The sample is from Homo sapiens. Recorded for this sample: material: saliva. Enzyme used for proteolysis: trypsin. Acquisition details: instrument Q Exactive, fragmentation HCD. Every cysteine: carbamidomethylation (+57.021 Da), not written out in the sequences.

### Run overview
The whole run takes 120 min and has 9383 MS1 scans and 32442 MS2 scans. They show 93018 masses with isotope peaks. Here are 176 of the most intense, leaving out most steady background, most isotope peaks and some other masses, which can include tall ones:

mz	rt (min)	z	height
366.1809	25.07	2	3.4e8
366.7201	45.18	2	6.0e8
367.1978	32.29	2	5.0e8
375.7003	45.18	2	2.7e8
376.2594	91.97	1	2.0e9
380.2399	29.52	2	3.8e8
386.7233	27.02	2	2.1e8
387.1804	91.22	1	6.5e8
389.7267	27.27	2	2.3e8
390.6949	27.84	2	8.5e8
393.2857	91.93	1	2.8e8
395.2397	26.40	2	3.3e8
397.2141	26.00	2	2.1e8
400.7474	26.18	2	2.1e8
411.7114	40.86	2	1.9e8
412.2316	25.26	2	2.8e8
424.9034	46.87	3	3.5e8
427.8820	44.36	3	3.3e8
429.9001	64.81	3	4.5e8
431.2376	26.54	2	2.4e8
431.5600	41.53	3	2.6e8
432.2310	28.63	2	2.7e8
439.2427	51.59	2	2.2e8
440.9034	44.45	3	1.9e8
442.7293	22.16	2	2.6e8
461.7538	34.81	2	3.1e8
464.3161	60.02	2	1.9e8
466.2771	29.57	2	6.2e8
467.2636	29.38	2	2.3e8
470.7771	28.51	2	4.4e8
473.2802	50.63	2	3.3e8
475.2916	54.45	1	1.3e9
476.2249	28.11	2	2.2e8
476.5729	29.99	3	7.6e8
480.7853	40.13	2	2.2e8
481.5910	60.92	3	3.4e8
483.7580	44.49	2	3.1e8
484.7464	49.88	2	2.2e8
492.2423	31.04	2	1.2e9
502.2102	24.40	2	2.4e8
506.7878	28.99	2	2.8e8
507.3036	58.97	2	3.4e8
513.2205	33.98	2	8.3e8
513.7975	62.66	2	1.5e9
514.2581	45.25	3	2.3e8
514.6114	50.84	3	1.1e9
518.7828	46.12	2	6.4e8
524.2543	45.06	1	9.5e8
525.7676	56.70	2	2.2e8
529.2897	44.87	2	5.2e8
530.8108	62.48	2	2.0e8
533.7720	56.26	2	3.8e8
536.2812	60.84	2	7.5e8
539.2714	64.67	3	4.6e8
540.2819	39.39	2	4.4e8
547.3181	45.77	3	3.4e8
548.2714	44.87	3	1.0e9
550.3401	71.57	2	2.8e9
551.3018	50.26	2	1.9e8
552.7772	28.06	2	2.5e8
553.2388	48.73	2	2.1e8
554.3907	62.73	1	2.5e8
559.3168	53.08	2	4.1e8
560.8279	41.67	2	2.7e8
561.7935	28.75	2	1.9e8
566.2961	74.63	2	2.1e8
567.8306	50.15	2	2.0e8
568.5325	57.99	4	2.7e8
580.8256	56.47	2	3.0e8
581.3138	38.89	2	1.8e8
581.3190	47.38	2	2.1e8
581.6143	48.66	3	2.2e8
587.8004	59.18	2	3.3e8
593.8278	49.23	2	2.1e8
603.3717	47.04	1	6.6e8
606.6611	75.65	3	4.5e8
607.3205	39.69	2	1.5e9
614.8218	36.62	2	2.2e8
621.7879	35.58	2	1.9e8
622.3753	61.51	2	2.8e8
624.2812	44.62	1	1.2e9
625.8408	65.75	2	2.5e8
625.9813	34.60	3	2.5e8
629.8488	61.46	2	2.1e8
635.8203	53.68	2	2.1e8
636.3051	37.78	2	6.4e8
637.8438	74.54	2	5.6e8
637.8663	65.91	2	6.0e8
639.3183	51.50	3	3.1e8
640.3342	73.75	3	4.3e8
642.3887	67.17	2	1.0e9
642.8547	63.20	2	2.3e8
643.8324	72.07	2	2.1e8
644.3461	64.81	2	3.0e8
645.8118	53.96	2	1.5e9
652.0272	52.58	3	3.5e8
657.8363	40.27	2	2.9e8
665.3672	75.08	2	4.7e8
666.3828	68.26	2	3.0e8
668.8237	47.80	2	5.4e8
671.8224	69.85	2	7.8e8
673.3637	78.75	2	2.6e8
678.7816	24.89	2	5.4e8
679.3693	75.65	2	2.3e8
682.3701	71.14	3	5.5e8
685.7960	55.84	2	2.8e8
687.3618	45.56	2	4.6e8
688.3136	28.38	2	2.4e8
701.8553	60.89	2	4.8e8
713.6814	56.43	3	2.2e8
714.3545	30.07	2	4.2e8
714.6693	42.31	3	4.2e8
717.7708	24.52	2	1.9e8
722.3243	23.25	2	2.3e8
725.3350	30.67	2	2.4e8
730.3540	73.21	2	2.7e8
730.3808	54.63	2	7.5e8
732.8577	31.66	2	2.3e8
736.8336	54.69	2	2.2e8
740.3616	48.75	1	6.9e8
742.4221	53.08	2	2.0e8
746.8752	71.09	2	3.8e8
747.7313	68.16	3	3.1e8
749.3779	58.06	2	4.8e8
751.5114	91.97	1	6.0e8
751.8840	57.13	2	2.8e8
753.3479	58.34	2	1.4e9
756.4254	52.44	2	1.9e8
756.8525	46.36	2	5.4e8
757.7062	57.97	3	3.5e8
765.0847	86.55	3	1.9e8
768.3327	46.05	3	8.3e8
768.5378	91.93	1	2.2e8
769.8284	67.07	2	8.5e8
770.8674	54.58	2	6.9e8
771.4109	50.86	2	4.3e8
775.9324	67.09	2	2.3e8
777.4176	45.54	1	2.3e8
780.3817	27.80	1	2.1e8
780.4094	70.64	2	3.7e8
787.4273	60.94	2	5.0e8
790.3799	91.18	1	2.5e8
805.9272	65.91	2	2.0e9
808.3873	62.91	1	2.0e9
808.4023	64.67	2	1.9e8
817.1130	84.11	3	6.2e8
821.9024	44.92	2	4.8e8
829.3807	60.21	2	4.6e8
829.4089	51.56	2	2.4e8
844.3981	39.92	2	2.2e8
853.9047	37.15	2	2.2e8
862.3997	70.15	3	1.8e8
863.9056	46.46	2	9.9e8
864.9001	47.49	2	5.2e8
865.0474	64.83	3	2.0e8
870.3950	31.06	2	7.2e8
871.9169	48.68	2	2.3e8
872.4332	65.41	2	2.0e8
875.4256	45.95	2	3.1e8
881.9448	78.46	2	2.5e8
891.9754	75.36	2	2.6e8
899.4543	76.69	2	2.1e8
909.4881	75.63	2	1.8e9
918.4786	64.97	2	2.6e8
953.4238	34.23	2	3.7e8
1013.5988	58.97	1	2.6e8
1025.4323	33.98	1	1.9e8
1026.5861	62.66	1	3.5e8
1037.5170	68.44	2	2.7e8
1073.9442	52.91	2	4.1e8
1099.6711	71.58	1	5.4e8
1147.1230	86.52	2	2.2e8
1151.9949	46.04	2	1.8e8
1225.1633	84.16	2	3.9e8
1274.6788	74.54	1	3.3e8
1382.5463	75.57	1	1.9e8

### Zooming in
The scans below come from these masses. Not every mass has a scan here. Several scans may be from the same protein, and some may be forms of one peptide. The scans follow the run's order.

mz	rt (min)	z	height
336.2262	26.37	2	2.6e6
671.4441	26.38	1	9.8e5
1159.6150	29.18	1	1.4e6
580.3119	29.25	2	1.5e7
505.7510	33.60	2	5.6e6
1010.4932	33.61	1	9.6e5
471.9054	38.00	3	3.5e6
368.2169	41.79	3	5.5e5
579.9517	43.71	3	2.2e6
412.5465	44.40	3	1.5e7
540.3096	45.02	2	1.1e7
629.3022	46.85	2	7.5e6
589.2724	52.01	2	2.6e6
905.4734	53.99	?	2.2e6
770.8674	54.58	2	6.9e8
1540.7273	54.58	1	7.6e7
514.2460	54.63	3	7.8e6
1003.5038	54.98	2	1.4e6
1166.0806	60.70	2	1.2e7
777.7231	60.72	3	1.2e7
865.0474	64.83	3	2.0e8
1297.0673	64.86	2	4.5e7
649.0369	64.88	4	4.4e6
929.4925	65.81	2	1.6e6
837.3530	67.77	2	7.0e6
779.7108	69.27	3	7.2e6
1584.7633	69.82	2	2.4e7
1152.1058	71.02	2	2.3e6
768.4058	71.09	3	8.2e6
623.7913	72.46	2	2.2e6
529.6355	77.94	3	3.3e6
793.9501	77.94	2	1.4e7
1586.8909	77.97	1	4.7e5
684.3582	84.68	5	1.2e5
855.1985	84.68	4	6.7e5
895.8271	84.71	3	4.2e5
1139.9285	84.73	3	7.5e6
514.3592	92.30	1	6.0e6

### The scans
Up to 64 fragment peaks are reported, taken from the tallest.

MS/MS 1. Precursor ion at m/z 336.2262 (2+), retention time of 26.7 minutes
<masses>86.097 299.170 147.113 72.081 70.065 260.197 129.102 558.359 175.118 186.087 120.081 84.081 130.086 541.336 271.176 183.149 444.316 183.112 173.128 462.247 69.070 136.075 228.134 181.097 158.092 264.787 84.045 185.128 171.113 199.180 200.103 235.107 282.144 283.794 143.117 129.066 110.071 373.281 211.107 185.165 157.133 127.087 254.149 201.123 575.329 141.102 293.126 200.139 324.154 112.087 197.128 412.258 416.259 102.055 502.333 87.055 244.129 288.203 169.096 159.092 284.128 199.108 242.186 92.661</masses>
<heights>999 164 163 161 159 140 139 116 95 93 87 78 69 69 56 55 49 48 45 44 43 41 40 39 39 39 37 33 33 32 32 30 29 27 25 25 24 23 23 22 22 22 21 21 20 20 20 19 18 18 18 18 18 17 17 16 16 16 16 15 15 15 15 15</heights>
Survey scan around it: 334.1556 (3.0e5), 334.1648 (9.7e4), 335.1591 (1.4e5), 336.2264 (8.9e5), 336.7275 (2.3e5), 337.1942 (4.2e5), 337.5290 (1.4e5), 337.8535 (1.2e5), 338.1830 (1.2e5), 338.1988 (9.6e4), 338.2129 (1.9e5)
Hits: {"LAGGLLK": "90%"}
Protein: Protein FAM3B (FAM3B, P58499)
Peak identities:
147.113  y1
260.197  y2
373.281  y3
558.359  y6
185.128  b2
299.170  b4
412.258  b5
129.102  y1-H2O
130.086  y1-NH3
242.186  y2-H2O
541.336  y6-NH3
157.133  a2
271.176  a4
129.066  int. AG
143.117  int. GL-CO
171.113  int. GL
186.087  int. AGG
228.134  int. GGL
84.081  imm K-NH3
86.097  imm L/I

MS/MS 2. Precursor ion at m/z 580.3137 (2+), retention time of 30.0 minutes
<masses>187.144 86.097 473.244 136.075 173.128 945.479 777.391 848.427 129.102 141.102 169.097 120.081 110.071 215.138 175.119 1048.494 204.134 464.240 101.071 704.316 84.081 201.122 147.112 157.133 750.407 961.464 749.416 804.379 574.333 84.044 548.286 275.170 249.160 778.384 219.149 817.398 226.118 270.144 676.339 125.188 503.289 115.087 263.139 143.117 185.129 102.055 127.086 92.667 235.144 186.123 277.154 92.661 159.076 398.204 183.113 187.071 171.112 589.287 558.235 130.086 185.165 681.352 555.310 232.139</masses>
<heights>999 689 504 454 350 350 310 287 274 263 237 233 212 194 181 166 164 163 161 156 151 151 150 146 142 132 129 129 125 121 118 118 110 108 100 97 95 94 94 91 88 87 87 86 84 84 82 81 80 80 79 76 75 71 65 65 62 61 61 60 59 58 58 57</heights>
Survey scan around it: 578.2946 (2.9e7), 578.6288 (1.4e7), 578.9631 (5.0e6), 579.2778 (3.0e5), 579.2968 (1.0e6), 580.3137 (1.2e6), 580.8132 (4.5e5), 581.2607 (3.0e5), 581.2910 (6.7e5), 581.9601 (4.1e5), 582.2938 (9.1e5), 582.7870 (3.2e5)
Hits: {"TLPATQCLAGK": "99%"}
Protein: Immunoglobulin heavy constant alpha 1 (IGHA1, P01876)
Peak identities:
147.112  y1
204.134  y2
275.170  y3
548.286  y5
676.339  y6
777.391  y7
848.427  y8
945.479  y9
473.244  y9++
215.138  b2
129.102  y1-H2O
130.086  y1-NH3
186.123  y2-H2O
464.240  y9-H2O++
187.144  a2
141.102  int. PA-CO
157.133  int. LA-CO
169.097  int. PA
185.129  int. LA
270.144  int. PAT
398.204  int. PATQ
558.235  int. PATQC
84.044  imm Q-NH3
84.081  imm K-NH3
86.097  imm L/I
101.071  imm Q

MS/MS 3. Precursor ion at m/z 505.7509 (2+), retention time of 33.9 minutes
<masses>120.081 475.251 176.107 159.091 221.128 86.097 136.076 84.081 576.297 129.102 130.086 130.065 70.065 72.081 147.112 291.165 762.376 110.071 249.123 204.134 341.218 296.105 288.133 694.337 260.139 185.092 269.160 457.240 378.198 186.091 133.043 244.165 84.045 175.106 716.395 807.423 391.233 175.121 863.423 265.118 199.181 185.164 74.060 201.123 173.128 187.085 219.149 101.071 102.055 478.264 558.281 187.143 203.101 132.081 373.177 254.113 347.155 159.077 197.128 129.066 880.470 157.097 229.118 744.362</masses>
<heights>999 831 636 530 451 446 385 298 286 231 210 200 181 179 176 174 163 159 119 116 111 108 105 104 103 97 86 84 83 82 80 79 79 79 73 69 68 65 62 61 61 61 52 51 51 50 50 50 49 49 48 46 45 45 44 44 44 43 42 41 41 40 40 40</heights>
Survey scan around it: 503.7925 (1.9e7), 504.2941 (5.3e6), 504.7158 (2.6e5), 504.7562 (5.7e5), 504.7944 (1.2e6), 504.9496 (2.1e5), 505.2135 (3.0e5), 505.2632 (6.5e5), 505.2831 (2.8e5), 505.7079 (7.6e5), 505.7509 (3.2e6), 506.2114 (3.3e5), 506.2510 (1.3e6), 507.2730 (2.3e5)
Hits: {"FTWTPSSGK": "99%"}
Protein: Immunoglobulin heavy constant alpha 1 (IGHA1, P01876) (or a close relative)
Peak identities:
147.112  y1
204.134  y2
291.165  y3
378.198  y4
475.251  y5
576.297  y6
762.376  y7
863.423  y8
249.123  b2
129.102  y1-H2O
130.086  y1-NH3
457.240  y5-H2O
744.362  y7-H2O
373.177  y7-NH3++
221.128  a2
157.097  int. PS-CO
185.092  int. PS
260.139  int. TW-CO
288.133  int. TW
70.065  imm P
74.060  imm T
84.081  imm K-NH3
120.081  imm F
159.091  imm W

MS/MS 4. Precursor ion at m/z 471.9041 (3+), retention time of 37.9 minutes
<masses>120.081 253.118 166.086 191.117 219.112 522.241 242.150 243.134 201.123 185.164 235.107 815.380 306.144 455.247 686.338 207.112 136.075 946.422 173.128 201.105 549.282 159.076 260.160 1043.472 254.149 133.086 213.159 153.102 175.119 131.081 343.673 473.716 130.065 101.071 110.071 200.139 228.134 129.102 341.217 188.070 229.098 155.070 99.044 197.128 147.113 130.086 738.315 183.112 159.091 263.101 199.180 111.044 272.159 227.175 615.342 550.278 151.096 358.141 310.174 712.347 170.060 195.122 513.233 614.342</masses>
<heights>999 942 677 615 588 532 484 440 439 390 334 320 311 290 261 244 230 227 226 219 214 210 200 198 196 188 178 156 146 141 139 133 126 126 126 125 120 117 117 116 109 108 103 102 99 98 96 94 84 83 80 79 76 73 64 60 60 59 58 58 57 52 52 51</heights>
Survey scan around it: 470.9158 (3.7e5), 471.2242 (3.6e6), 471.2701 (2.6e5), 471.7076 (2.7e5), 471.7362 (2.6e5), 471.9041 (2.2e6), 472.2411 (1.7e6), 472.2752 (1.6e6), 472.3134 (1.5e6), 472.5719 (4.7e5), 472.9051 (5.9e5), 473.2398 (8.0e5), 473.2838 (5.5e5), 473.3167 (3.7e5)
Hits: {"ASLVPMEHCITR": "99%"}
Protein: SPARC-like protein 1 (SPARCL1, Q14515)
Peak identities:
175.119  y1
549.282  y4
686.338  y5
343.673  y5++
815.380  y6
946.422  y7
473.716  y7++
1043.472  y8
522.241  y8++
159.076  b2
272.159  b3
513.233  b9++
254.149  b3-H2O
131.081  a2
358.141  int. PME
110.071  imm H

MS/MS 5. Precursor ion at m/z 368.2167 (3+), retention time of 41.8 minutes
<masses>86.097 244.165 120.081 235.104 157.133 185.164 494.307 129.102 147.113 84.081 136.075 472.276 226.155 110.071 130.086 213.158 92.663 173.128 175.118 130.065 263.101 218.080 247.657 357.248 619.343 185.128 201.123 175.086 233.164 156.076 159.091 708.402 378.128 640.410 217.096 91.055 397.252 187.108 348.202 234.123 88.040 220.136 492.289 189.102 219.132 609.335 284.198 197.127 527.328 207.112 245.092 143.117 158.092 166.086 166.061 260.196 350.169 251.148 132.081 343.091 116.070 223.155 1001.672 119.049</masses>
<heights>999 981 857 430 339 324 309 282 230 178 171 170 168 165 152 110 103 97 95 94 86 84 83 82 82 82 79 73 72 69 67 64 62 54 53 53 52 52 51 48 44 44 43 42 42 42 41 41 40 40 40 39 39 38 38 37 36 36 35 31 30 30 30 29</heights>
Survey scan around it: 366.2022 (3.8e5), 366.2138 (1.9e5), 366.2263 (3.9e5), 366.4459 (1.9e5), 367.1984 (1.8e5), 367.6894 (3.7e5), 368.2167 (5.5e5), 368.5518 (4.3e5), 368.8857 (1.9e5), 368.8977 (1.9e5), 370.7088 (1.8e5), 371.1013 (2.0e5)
Hits: {"TKHELHIPK": "75%", "anything else": "25%"}
Protein: Lethal(3)malignant brain tumor-like protein 4 (L3MBTL4, Q8NA19), if the peptide is right
Peak identities:
147.113  y1
244.165  y2
357.248  y3
494.307  y4
247.657  y4++
609.335  b5
129.102  y1-H2O
130.086  y1-NH3
226.155  y2-H2O
492.289  y8-H2O++
348.202  int. HIP
84.081  imm K-NH3
86.097  imm L/I
110.071  imm H

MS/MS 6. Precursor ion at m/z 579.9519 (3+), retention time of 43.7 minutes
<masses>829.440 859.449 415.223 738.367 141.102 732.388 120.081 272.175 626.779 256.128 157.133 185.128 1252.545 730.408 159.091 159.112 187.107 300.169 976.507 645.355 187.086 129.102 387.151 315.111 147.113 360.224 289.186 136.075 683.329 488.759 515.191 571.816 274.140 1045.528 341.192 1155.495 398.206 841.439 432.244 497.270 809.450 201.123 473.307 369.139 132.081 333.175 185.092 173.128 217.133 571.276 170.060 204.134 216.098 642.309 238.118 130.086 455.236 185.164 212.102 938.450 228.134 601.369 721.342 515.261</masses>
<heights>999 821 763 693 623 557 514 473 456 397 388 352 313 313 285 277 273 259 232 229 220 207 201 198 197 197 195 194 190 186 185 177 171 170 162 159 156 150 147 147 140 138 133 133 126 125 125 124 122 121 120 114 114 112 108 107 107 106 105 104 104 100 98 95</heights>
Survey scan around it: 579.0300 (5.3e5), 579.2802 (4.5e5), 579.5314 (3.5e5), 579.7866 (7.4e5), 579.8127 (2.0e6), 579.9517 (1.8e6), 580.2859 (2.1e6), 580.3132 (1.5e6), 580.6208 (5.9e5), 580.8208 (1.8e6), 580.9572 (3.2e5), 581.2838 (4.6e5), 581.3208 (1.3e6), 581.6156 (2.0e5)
Hits: {"VSSVLPGCAEPWNHGK": "99%"}
Protein: Immunoglobulin heavy constant alpha 1 (IGHA1, P01876)
Peak identities:
147.113  y1
204.134  y2
341.192  y3
455.236  y4
738.367  y6
938.450  y8
1155.495  y10
1252.545  y11
626.779  y11++
683.329  y12++
187.107  b2
274.140  b3
129.102  y1-H2O
130.086  y1-NH3
721.342  y6-NH3
256.128  b3-H2O
159.112  a2
315.111  int. PGC
515.191  int. PGCAE
159.091  imm W

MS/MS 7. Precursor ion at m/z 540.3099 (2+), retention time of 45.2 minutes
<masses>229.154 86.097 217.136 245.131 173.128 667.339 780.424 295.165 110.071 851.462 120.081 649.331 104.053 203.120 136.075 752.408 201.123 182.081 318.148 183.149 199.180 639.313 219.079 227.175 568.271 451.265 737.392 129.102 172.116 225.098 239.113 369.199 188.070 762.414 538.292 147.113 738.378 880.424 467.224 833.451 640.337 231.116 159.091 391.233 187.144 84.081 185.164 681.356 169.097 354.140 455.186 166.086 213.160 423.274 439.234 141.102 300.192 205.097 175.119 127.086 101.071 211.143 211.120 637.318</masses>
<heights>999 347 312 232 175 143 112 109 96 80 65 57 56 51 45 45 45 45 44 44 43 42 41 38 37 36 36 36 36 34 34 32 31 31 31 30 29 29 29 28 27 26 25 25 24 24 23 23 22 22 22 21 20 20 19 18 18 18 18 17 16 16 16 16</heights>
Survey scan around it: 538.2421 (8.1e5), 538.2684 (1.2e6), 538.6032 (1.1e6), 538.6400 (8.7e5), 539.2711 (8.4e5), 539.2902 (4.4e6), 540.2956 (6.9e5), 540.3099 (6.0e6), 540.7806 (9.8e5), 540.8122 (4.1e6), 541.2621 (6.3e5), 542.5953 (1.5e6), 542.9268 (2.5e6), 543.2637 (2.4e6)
Hits: {"VLTHSELAPL": "99%"}
Protein: SPARC-like protein 1 (SPARCL1, Q14515)
Peak identities:
229.154  y2
300.192  y3
213.160  b2
451.265  b4
538.292  b5
667.339  b6
780.424  b7
851.462  b8
211.143  y2-H2O
649.331  b6-H2O
762.414  b7-H2O
833.451  b8-H2O
185.164  a2
423.274  a4
141.102  int. AP-CO
169.097  int. AP
211.120  int. TH-CO
225.098  int. HS
239.113  int. TH
354.140  int. HSE
455.186  int. THSE
467.224  int. HSEL
86.097  imm L/I
110.071  imm H

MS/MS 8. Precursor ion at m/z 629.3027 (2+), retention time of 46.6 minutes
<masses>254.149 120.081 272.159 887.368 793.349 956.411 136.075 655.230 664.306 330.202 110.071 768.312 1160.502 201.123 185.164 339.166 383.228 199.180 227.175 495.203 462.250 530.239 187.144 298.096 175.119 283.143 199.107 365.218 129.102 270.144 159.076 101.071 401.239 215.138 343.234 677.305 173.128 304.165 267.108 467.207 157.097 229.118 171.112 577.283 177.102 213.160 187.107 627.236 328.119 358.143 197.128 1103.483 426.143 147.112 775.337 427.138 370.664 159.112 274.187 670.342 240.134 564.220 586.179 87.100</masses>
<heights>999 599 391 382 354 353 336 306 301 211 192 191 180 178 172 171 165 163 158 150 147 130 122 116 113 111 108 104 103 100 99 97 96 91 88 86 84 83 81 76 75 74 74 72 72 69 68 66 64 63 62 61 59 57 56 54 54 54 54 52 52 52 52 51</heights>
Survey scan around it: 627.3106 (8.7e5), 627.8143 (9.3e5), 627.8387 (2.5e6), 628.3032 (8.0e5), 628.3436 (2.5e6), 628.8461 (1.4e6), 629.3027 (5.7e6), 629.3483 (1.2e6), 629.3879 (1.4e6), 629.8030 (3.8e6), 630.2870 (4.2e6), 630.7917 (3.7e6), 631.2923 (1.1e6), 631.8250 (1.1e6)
Against scan 4, the neutral mass is about 156.10 Da lighter. Recurring here: scan 4's b2 and b3. Shifted by that mass: that scan's y5 to 530.239 (y4 here), y8 to 887.368 (y7 here).
Hits: {"ASLVPMEHCIT": "70%", "anything else": "30%"}
Protein: SPARC-like protein 1 (SPARCL1, Q14515), if the peptide is right
Peak identities:
530.239  y4
887.368  y7
159.076  b2
272.159  b3
215.138  y2-H2O
254.149  b3-H2O
358.143  int. PME
427.138  int. EHC
495.203  int. PMEH
655.230  int. PMEHC
768.312  int. PMEHCI
110.071  imm H

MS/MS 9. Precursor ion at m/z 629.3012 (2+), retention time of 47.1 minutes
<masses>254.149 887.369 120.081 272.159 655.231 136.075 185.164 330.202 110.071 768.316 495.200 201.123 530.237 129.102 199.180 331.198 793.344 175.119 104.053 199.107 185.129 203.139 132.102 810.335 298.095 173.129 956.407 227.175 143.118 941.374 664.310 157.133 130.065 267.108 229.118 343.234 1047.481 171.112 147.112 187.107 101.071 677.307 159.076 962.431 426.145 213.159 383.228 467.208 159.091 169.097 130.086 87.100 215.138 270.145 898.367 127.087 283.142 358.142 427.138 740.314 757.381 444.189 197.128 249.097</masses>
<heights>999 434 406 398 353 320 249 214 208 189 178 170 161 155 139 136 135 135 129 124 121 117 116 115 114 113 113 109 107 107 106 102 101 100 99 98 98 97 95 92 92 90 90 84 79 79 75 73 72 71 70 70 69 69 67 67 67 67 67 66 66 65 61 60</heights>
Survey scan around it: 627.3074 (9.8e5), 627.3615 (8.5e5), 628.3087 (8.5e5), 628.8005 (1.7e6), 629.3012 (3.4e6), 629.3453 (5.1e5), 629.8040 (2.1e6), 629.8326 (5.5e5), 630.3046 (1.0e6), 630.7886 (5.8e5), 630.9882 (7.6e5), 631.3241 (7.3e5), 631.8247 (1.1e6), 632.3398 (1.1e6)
Against scan 4, the neutral mass is about 156.10 Da lighter. Shared peaks include scan 4's b2 and b3. Shifted by that mass, divided by the ion's charge: that scan's y5 to 530.237 (y4 here), y8 to 887.369 (y7 here), y8++ to 444.189 (y7++ here).
Hits: {"ASLVPMEHCIT": "65%", "anything else": "35%"}
Protein: SPARC-like protein 1 (SPARCL1, Q14515), if the peptide is right
Peak identities:
530.237  y4
887.369  y7
444.189  y7++
159.076  b2
272.159  b3
215.138  y2-H2O
254.149  b3-H2O
358.142  int. PME
427.138  int. EHC
495.200  int. PMEH
655.231  int. PMEHC
768.316  int. PMEHCI
104.053  imm M
110.071  imm H

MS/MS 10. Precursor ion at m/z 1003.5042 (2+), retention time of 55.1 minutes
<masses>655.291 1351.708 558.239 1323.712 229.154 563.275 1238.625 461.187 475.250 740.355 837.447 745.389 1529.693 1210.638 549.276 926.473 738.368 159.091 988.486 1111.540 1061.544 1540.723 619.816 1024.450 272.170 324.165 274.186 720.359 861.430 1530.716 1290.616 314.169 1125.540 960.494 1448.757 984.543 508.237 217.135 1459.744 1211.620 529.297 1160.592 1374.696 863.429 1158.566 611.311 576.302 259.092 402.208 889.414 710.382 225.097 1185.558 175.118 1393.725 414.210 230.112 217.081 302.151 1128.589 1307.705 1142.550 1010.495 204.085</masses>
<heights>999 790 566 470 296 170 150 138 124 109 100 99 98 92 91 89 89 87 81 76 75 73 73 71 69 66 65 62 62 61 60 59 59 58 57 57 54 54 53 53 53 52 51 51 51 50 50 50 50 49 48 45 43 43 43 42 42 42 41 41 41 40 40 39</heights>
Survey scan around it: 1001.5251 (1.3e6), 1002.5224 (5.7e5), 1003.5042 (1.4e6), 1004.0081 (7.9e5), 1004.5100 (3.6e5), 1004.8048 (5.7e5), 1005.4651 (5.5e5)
Hits: {"SGNTFRPEVHLLPPPSEE": "90%"}
Protein: Immunoglobulin heavy constant alpha 1 (IGHA1, P01876) (or a close relative)
Peak identities:
461.187  y4
558.239  y5
655.291  y6
889.414  b8
988.486  b9
1125.540  b10
563.275  b10++
1238.625  b11
619.816  b11++
1351.708  b12
1448.757  b13
259.092  y2-H2O
960.494  a9
1323.712  a12
217.081  int. SE
508.237  int. PPPSE

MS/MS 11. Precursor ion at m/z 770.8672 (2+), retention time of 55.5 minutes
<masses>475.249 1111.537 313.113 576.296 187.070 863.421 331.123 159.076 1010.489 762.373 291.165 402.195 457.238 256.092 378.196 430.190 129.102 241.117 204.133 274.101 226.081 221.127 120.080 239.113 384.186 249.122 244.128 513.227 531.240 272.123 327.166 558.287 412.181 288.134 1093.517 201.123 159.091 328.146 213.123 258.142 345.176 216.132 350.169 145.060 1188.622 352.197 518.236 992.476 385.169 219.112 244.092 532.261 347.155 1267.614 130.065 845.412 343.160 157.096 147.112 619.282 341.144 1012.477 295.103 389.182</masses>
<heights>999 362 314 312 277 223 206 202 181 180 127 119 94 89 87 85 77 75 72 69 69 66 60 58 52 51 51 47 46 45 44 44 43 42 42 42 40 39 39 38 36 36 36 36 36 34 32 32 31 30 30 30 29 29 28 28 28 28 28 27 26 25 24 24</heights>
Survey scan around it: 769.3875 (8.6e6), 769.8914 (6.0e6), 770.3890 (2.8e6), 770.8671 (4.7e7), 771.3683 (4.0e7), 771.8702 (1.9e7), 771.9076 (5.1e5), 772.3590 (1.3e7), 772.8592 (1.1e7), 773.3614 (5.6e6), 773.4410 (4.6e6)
Against scan 3, the neutral mass is about 530.23 Da heavier. Shared peaks include that scan's y1, y2, y3, y4, y5, y6, y7 and y8.
Hits: {"DASGVTFTWTPSSGK": "99%"}
Protein: Immunoglobulin heavy constant alpha 1 (IGHA1, P01876)
Peak identities:
147.112  y1
204.133  y2
291.165  y3
378.196  y4
475.249  y5
576.296  y6
762.373  y7
863.421  y8
1010.489  y9
1111.537  y10
187.070  b2
274.101  b3
331.123  b4
430.190  b5
531.240  b6
129.102  y1-H2O
457.238  y5-H2O
558.287  y6-H2O
845.412  y8-H2O
992.476  y9-H2O
1093.517  y10-H2O
256.092  b3-H2O
313.113  b4-H2O
412.181  b5-H2O
513.227  b6-H2O
159.076  a2
402.195  a5
145.060  int. SG
157.096  int. GV
201.123  int. VT
221.127  int. TF-CO
244.128  int. SGV
249.122  int. TF
258.142  int. GVT
272.123  int. PSS
288.134  int. TW
345.176  int. SGVT
350.169  int. TFT
389.182  int. TWT
120.080  imm F
159.091  imm W

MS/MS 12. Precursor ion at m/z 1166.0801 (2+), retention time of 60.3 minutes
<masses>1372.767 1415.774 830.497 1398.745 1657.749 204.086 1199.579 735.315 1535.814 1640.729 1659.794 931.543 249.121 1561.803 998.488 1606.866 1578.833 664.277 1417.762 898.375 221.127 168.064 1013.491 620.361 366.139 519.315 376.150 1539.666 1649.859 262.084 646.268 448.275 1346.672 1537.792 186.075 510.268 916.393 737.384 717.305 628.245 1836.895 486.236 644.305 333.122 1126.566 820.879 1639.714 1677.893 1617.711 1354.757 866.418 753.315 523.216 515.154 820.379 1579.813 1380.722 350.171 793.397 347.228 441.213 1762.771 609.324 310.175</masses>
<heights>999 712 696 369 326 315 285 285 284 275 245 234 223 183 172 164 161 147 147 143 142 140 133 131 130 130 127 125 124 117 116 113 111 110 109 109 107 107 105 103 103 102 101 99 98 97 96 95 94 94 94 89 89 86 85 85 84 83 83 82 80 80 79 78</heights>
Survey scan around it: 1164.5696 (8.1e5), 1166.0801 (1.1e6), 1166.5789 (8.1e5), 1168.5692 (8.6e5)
Hits: {"TFTCTAAYPESK[Carbamyl]TPLTATLSK": "90%"}
Protein: Immunoglobulin heavy constant alpha 1 (IGHA1, P01876)
Peak identities:
347.228  y3
448.275  y4
519.315  y5
620.361  y6
830.497  y8
931.543  y9
1415.774  y13
1578.833  y14
1649.859  y15
249.121  b2
350.171  b3
753.315  b7
916.393  b8
1398.745  y13-NH3
1561.803  y14-NH3
664.277  b6-H2O
735.315  b7-H2O
898.375  b8-H2O
221.127  a2
333.122  int. CTA

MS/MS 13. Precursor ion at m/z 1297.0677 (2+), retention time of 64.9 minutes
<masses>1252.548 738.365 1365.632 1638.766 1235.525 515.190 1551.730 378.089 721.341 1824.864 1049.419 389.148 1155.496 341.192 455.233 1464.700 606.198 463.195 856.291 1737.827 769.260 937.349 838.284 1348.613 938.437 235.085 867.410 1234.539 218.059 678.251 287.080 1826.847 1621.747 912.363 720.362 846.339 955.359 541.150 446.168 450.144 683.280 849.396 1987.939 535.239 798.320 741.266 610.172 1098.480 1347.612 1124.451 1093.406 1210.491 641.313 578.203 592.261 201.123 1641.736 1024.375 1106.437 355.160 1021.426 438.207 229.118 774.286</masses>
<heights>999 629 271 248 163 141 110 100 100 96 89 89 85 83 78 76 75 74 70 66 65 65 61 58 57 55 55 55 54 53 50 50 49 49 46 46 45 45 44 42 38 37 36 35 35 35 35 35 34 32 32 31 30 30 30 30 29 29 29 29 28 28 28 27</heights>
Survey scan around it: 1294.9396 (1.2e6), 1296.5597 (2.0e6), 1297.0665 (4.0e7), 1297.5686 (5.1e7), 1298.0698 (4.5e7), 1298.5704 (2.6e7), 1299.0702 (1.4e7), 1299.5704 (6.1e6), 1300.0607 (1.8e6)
Compared with scan 6, the neutral mass is about 855.29 Da heavier. The peaks in common include scan 6's y3, y4, y6, y8, y10 and y11.
Hits: {"DLCGCYSVSSVLPGCAEPWNHGK": "99%"}
Protein: Immunoglobulin heavy constant alpha 1 (IGHA1, P01876)
Peak identities:
341.192  y3
455.233  y4
641.313  y5
738.365  y6
867.410  y7
938.437  y8
1098.480  y9
1155.496  y10
1252.548  y11
1365.632  y12
1464.700  y13
1551.730  y14
1638.766  y15
1737.827  y16
1824.864  y17
1987.939  y18
229.118  b2
389.148  b3
446.168  b4
606.198  b5
769.260  b6
856.291  b7
955.359  b8
438.207  y4-NH3
721.341  y6-NH3
849.396  y7-H2O
1234.539  y11-H2O
1235.525  y11-NH3
1347.612  y12-H2O
1348.613  y12-NH3
1621.747  y15-NH3
838.284  b7-H2O
937.349  b8-H2O
1024.375  b9-H2O
1210.491  b11-H2O
201.123  a2
578.203  a5
741.266  a6
218.059  int. CG
378.089  int. CGC
515.190  int. PGCAE
535.239  int. PWNH
541.150  int. CGCY
592.261  int. PWNHG

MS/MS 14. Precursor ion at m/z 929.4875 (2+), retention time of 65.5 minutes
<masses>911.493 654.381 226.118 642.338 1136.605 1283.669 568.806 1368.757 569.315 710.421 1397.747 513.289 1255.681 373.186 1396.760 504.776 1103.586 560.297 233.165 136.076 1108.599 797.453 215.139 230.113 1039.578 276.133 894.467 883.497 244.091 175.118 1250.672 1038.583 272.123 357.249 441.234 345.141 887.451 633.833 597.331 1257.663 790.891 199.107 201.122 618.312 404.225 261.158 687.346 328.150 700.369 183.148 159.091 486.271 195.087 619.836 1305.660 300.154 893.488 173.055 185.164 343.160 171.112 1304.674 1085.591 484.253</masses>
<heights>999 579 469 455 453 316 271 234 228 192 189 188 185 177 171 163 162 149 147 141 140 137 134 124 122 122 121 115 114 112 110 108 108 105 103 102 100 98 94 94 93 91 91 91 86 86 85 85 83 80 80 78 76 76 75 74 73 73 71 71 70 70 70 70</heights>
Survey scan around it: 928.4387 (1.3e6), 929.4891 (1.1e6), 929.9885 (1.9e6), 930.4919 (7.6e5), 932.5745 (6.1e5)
Hits: {"RPTELLSNPQFIVDGAT": "99%"}
Protein: Calpain-1 catalytic subunit (CAPN1, P07384)
Peak identities:
484.253  b4
597.331  b5
710.421  b6
797.453  b7
911.493  b8
504.776  b9++
1136.605  b10
568.806  b10++
1283.669  b11
642.338  b11++
1396.760  b12
230.113  y3-H2O
345.141  y4-H2O
893.488  b8-H2O
894.467  b8-NH3
560.297  b10-NH3++
633.833  b11-NH3++
883.497  a8
1255.681  a11
1368.757  a12
244.091  int. DGA
272.123  int. VDG
328.150  int. PTE
343.160  int. VDGA
373.186  int. PQF
441.234  int. PTEL
486.271  int. PQFI
700.369  int. PQFIVD

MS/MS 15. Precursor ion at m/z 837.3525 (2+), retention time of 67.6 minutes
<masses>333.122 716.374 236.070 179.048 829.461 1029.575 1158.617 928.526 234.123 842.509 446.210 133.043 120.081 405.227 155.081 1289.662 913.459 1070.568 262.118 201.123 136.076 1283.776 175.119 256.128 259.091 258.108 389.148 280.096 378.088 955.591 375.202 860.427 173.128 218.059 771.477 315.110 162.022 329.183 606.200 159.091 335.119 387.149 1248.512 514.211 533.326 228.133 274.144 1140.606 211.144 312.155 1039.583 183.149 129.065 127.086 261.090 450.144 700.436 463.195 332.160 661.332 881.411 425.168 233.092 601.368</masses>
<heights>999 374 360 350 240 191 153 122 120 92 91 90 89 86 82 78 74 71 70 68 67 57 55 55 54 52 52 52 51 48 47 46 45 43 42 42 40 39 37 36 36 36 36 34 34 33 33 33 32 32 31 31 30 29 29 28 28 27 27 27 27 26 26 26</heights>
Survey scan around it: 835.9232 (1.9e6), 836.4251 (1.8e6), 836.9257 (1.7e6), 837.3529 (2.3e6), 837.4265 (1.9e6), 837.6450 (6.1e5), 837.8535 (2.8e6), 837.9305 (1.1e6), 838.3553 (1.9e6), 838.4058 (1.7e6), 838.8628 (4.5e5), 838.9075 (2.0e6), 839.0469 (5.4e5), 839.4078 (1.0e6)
Relative to scan 13, the neutral mass is about 919.43 Da lighter. Recurring here: scan 13's b3 and b5. Moved by the same mass: scan 13's y9 to 179.048 (y1 here), y10 to 236.070 (y2 here), y11 to 333.122 (y3 here), y12 to 446.210 (y4 here).
Hits: {"DLCGCYSVSSVLPGC": "85%", "anything else": "15%"}
Protein: Immunoglobulin heavy constant alpha 1 (IGHA1, P01876) (or a close relative)
Peak identities:
179.048  y1
236.070  y2
333.122  y3
446.210  y4
389.148  b3
606.200  b5
218.059  y2-H2O
315.110  y3-H2O
201.123  a2
378.088  int. CGC
133.043  imm C(cam)
136.076  imm Y

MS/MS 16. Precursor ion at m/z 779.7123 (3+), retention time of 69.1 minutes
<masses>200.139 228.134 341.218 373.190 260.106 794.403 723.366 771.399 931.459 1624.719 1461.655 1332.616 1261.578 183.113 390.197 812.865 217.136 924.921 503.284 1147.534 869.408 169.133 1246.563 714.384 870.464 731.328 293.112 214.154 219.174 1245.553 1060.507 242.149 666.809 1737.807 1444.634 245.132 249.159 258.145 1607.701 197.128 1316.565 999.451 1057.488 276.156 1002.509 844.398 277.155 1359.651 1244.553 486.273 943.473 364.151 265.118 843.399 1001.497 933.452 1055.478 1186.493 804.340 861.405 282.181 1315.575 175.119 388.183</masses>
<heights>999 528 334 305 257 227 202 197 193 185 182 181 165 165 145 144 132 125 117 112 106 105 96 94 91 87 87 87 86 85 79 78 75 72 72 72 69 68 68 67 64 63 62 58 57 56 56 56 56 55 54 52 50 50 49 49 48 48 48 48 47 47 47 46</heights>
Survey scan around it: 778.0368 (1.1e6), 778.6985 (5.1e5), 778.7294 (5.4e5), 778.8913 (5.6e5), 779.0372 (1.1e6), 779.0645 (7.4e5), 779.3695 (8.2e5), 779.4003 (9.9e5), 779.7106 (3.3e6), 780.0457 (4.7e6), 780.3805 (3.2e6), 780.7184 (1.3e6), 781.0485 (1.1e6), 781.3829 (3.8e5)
Hits: {"NILMQLYEANSEHAGYLNEK": "99%"}
Protein: SPARC-like protein 1 (SPARCL1, Q14515)
Peak identities:
276.156  y2
390.197  y3
503.284  y4
723.366  y6
794.403  y7
931.459  y8
1060.507  y9
1147.534  y10
1261.578  y11
1332.616  y12
666.809  y12++
1461.655  y13
731.328  y13++
1624.719  y14
812.865  y14++
1737.807  y15
869.408  y15++
228.134  b2
341.218  b3
258.145  y2-H2O
1244.553  y11-NH3
1315.575  y12-NH3
1444.634  y13-NH3
1607.701  y14-NH3
924.921  y16-NH3++
200.139  a2
214.154  int. QL-CO
217.136  int. LM-CO
242.149  int. QL
245.132  int. LM
249.159  int. LY-CO
260.106  int. MQ
265.118  int. YE-CO
277.155  int. LY
293.112  int. YE
364.151  int. YEA
373.190  int. LMQ
486.273  int. ILMQ
1245.553  y11-NH3 iso1
1246.563  y11-NH3 iso2

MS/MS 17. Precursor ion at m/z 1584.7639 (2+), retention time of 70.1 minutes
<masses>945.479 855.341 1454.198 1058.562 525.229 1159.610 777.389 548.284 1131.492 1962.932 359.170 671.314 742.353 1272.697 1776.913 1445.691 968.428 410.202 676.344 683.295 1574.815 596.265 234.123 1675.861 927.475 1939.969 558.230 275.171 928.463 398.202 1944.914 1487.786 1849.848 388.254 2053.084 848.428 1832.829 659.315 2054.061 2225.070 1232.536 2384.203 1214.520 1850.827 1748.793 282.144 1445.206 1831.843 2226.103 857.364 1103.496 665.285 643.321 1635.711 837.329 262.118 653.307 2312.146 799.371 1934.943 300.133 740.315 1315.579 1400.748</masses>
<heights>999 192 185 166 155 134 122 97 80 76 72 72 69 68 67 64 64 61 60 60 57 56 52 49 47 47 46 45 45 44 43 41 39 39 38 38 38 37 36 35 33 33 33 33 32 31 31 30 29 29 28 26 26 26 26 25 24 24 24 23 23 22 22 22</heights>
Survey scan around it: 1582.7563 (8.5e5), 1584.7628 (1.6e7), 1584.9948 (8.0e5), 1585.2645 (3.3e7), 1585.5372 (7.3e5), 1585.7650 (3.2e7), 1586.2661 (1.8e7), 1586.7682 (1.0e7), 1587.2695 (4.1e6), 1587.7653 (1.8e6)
Against scan 2, this peptide measures about 2008.90 Da heavier. Recurring here: scan 2's y3, y5, y6, y7, y8 and y9.
Hits: {"NFPPSQDASGDLYTTSSQLTLPATQCLAGK": "98%"}
Protein: Immunoglobulin heavy constant alpha 1 (IGHA1, P01876)
Peak identities:
275.171  y3
388.254  y4
548.284  y5
676.344  y6
777.389  y7
848.428  y8
945.479  y9
1058.562  y10
1159.610  y11
1272.697  y12
1400.748  y13
1487.786  y14
1574.815  y15
1675.861  y16
1776.913  y17
1939.969  y18
2312.146  y22
1454.198  y28++
262.118  b2
359.170  b3
671.314  b6
659.315  y6-NH3
927.475  y9-H2O
1445.206  y28-H2O++
1445.691  y28-NH3++
653.307  b6-H2O
234.123  a2
643.321  a6
282.144  int. PPS
398.202  int. PATQ
410.202  int. PPSQ
525.229  int. PPSQD
558.230  int. PATQC
596.265  int. PPSQDA

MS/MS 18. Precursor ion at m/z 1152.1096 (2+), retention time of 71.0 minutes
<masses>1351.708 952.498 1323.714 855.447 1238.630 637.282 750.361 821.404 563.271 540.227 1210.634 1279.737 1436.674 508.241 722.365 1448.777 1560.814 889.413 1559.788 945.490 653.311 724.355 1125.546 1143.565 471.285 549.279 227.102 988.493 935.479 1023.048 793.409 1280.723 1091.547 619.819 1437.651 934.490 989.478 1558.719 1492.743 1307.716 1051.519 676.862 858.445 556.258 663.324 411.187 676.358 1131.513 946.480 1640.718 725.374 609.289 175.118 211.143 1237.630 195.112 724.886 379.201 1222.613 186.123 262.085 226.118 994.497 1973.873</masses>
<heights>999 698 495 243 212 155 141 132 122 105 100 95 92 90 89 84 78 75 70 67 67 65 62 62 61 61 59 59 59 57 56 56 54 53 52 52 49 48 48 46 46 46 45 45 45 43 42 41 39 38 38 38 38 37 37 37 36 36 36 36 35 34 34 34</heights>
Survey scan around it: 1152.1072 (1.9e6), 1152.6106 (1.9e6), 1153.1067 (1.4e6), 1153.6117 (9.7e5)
Against scan 10, this peptide measures about 297.21 Da heavier. Shared peaks include that scan's b8, b9, b10, b10++, b11, b11++, b12 and b13. Moved by the same mass: scan 10's y5 to 855.447 (y8 here), y6 to 952.498 (y9 here).
Hits: {"SGNTFRPEVHLLPPPSEELAL": "90%"}
Protein: Immunoglobulin heavy constant alpha 1 (IGHA1, P01876) (or a close relative)
Peak identities:
855.447  y8
952.498  y9
1023.048  y18++
663.324  b6
889.413  b8
988.493  b9
1125.546  b10
563.271  b10++
1238.630  b11
619.819  b11++
1351.708  b12
676.358  b12++
1448.777  b13
724.886  b13++
994.497  b18++
934.490  y9-H2O
1210.634  a11
1323.714  a12
195.112  int. PP
211.143  int. LP
227.102  int. PE
411.187  int. PPSE
508.241  int. PPPSE
540.227  int. PPSEE
556.258  int. PSEEL
637.282  int. PPPSEE
653.311  int. PPSEEL
676.862  b12++ iso1

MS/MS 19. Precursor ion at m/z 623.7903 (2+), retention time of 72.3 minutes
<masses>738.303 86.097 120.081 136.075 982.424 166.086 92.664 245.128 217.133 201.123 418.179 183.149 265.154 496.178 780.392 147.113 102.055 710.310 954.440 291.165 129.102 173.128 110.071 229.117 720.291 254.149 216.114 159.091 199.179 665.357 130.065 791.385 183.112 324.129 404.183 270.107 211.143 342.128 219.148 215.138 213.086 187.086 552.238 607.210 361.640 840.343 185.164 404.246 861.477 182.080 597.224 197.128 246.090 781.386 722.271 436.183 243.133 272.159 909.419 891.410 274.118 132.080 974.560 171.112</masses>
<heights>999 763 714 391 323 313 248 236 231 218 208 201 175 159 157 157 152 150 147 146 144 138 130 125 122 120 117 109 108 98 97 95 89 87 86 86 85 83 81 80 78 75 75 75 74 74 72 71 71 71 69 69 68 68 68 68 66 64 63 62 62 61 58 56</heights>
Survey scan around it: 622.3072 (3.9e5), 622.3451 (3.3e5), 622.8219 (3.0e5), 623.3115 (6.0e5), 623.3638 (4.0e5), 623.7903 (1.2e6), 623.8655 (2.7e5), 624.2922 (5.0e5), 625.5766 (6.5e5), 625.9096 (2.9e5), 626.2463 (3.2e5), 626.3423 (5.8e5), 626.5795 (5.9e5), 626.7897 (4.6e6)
Hits: {"ADHGDELPFVF": "99%"}
Protein: Cocaine esterase (CES2, O00748)
Peak identities:
166.086  y1
265.154  y2
324.129  b3
496.178  b5
738.303  b7
418.179  b8++
982.424  b9
607.210  b6-H2O
720.291  b7-H2O
710.310  a7
183.149  int. LP-CO
211.143  int. LP
215.138  int. EL-CO
217.133  int. PF-CO
243.133  int. EL
245.128  int. PF
86.097  imm L/I
102.055  imm E
110.071  imm H
120.081  imm F

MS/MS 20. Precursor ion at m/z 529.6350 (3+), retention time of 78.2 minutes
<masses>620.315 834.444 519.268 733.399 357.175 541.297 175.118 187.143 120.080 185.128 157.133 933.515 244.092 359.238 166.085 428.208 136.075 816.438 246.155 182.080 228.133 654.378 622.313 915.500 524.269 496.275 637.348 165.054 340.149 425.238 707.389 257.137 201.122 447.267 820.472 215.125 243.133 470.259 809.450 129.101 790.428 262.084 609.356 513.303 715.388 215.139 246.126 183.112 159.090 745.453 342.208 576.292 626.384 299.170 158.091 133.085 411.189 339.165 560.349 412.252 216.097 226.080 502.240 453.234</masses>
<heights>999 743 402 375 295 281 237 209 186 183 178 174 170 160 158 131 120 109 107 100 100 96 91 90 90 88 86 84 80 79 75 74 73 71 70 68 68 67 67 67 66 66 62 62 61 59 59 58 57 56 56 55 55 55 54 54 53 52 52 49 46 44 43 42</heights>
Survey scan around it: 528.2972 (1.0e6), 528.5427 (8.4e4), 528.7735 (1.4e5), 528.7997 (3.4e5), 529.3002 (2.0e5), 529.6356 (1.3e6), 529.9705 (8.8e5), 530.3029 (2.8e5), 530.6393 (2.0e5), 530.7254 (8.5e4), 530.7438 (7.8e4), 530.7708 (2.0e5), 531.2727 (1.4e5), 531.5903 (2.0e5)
Hits: {"LALNELVTLTCLAR": "99%"}
Protein: Immunoglobulin heavy constant alpha 1 (IGHA1, P01876) (or a close relative)
Peak identities:
175.118  y1
246.155  y2
359.238  y3
519.268  y4
620.315  y5
733.399  y6
834.444  y7
933.515  y8
185.128  b2
412.252  b4
541.297  b5
654.378  b6
158.091  y1-NH3
342.208  y3-NH3
502.240  y4-NH3
715.388  y6-H2O
816.438  y7-H2O
915.500  y8-H2O
524.269  b5-NH3
637.348  b6-NH3
157.133  a2
513.303  a5
626.384  a6
183.112  int. VT-H2O
187.143  int. TL-CO
201.122  int. VT
215.139  int. TL
216.097  int. NE-CO
226.080  int. NE-H2O
228.133  int. LN
243.133  int. EL
244.092  int. NE
262.084  int. TC
299.170  int. ALN
339.165  int. LNE-H2O
357.175  int. LNE
428.208  int. ALNE
470.259  int. LNEL

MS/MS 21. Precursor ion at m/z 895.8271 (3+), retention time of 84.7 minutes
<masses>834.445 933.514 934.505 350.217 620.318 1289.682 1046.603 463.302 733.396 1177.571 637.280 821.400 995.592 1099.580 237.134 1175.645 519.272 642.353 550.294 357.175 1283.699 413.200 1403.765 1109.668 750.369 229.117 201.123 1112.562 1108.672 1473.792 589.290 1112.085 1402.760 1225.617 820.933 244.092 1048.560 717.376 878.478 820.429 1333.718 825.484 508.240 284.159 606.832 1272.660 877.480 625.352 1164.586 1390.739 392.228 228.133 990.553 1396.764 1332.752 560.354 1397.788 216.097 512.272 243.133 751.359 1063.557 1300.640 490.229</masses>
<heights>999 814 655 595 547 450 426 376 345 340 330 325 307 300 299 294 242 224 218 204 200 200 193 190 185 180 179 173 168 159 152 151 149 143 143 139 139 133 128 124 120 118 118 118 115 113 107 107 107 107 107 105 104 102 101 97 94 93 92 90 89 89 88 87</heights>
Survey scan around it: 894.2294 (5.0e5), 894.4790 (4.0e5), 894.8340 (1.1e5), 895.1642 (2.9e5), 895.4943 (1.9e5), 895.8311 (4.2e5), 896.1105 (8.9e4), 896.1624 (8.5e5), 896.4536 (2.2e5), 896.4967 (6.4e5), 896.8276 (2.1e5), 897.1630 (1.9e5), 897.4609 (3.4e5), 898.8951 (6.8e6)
Relative to scan 20, this peptide measures about 1098.58 Da heavier. The peaks in common include scan 20's y4, y5, y6, y7 and y8. Moved by the same mass: scan 20's b2 to 1283.699 (b12 here).
Hits: {"VHLLPPPSEELALNELVTLTCLAR": "99%"}
Protein: Immunoglobulin heavy constant alpha 1 (IGHA1, P01876) (or a close relative)
Peak identities:
519.272  y4
620.318  y5
733.396  y6
834.445  y7
933.514  y8
1046.603  y9
1175.645  y10
1289.682  y11
1402.760  y12
1473.792  y13
1063.557  y19++
1112.085  y20++
237.134  b2
350.217  b3
463.302  b4
560.354  b5
1099.580  b10
550.294  b10++
606.832  b11++
1283.699  b12
642.353  b12++
1396.764  b13
820.429  b15++
1272.660  y11-NH3
201.123  int. VT
216.097  int. NE-CO
228.133  int. LN
243.133  int. EL
244.092  int. NE
357.175  int. LNE
508.240  int. PPPSE
637.280  int. PPPSEE
820.933  b15++ iso1
1403.765  y12 iso1

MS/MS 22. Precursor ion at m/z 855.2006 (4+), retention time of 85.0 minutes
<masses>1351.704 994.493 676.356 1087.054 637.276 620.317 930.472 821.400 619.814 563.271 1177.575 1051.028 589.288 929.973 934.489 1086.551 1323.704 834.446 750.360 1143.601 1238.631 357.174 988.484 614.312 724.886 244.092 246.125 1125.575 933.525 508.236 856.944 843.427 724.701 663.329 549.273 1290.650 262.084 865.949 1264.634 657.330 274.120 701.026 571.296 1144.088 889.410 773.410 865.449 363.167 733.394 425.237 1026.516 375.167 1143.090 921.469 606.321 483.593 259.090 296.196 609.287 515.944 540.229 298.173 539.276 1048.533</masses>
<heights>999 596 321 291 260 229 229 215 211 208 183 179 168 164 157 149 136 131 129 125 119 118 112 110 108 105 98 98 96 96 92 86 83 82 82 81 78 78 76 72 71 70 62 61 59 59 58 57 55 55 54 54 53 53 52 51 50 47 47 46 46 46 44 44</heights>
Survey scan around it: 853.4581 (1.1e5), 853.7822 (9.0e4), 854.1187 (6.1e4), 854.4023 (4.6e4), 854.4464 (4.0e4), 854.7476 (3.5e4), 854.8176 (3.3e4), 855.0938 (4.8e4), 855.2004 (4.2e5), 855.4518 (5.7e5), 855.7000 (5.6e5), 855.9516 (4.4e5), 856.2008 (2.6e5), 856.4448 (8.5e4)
Compared with scan 18, this peptide measures about 1114.57 Da heavier. The peaks in common include scan 18's b9, b10++, b11, b11++, b12, b12++, b13++ and b18++.
Hits: {"SGNTFRPEVHLLPPPSEELALNELVTLTCLA": "99%"}
Protein: Immunoglobulin heavy constant alpha 1 (IGHA1, P01876) (or a close relative)
Peak identities:
363.167  y3
889.410  b8
988.484  b9
563.271  b10++
1238.631  b11
619.814  b11++
1351.704  b12
676.356  b12++
724.886  b13++
483.593  b13+++
773.410  b14++
515.944  b14+++
865.449  b16++
929.973  b17++
620.317  b17+++
994.493  b18++
1051.028  b19++
701.026  b19+++
1086.551  b20++
724.701  b20+++
1143.090  b21++
1264.634  b23++
843.427  b23+++
856.944  b16-NH3++
921.469  b17-NH3++
1323.704  a12
244.092  int. NE
246.125  int. CL-CO
259.090  int. EE
262.084  int. TC
274.120  int. CL
357.174  int. LNE
375.167  int. LTC
508.236  int. PPPSE
540.229  int. PPSEE
637.276  int. PPPSEE
865.949  b16++ iso1
930.472  b17++ iso1
1087.054  b20++ iso1
1143.601  b21++ iso1

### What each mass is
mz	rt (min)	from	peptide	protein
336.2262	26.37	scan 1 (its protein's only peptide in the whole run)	LAGGLLK	FAM3B (rests on one peptide)
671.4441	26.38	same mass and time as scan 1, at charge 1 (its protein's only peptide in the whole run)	LAGGLLK	FAM3B (rests on one peptide)
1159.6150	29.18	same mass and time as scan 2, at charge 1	TLPATQCLAGK	IGHA1
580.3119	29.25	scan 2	TLPATQCLAGK	IGHA1
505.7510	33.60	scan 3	FTWTPSSGK	IGHA1 (or a close relative)
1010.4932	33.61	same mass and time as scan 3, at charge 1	FTWTPSSGK	IGHA1 (or a close relative)
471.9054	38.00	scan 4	ASLVPMEHCITR	SPARCL1
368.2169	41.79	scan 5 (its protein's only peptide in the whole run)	TKHELHIPK (uncertain)	L3MBTL4, if the peptide is right (rests on one peptide)
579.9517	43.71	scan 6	VSSVLPGCAEPWNHGK	IGHA1
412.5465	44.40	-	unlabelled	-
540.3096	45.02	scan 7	VLTHSELAPL	SPARCL1
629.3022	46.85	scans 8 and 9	ASLVPMEHCIT (uncertain)	SPARCL1, if the peptide is right
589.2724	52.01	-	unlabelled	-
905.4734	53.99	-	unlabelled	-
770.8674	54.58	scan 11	DASGVTFTWTPSSGK	IGHA1
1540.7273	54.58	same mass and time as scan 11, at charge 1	DASGVTFTWTPSSGK	IGHA1
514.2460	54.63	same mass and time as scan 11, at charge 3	DASGVTFTWTPSSGK	IGHA1
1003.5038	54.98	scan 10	SGNTFRPEVHLLPPPSEE	IGHA1 (or a close relative)
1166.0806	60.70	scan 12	TFTCTAAYPESK[Carbamyl]TPLTATLSK	IGHA1
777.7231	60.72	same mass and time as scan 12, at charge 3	TFTCTAAYPESK[Carbamyl]TPLTATLSK	IGHA1
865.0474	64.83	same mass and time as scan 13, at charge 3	DLCGCYSVSSVLPGCAEPWNHGK	IGHA1
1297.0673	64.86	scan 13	DLCGCYSVSSVLPGCAEPWNHGK	IGHA1
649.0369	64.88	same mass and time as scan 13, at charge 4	DLCGCYSVSSVLPGCAEPWNHGK	IGHA1
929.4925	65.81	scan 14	RPTELLSNPQFIVDGAT	CAPN1
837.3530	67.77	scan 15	DLCGCYSVSSVLPGC	IGHA1 (or a close relative)
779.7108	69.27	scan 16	NILMQLYEANSEHAGYLNEK	SPARCL1
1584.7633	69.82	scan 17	NFPPSQDASGDLYTTSSQLTLPATQCLAGK	IGHA1
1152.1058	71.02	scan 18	SGNTFRPEVHLLPPPSEELAL	IGHA1 (or a close relative)
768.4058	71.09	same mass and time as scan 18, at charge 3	SGNTFRPEVHLLPPPSEELAL	IGHA1 (or a close relative)
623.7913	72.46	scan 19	ADHGDELPFVF	CES2
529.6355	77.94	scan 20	LALNELVTLTCLAR	IGHA1 (or a close relative)
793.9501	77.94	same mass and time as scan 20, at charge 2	LALNELVTLTCLAR	IGHA1 (or a close relative)
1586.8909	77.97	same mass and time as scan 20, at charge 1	LALNELVTLTCLAR	IGHA1 (or a close relative)
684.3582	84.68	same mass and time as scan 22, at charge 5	SGNTFRPEVHLLPPPSEELALNELVTLTCLA	IGHA1 (or a close relative)
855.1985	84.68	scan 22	SGNTFRPEVHLLPPPSEELALNELVTLTCLA	IGHA1 (or a close relative)
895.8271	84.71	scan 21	VHLLPPPSEELALNELVTLTCLAR	IGHA1 (or a close relative)
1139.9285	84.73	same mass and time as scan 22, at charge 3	SGNTFRPEVHLLPPPSEELALNELVTLTCLA	IGHA1 (or a close relative)
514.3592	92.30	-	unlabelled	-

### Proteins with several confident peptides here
- Scans 2, 3, 6, 10, 11, 12, 13, 15, 17, 18, 20, 21 and 22: 13 peptides of Immunoglobulin heavy constant alpha 1 (IGHA1, P01876). These scans cover residues 52-81, 154-168 and 178-253 of its 398 residues. 7 of the peptides could also come from a close relative.
- Scans 4, 7 and 16: 3 peptides of SPARC-like protein 1 (SPARCL1, Q14515). These scans cover residues 533-552, 607-616 and 618-629 of its 664 residues. Scans 8 and 9 may belong here too.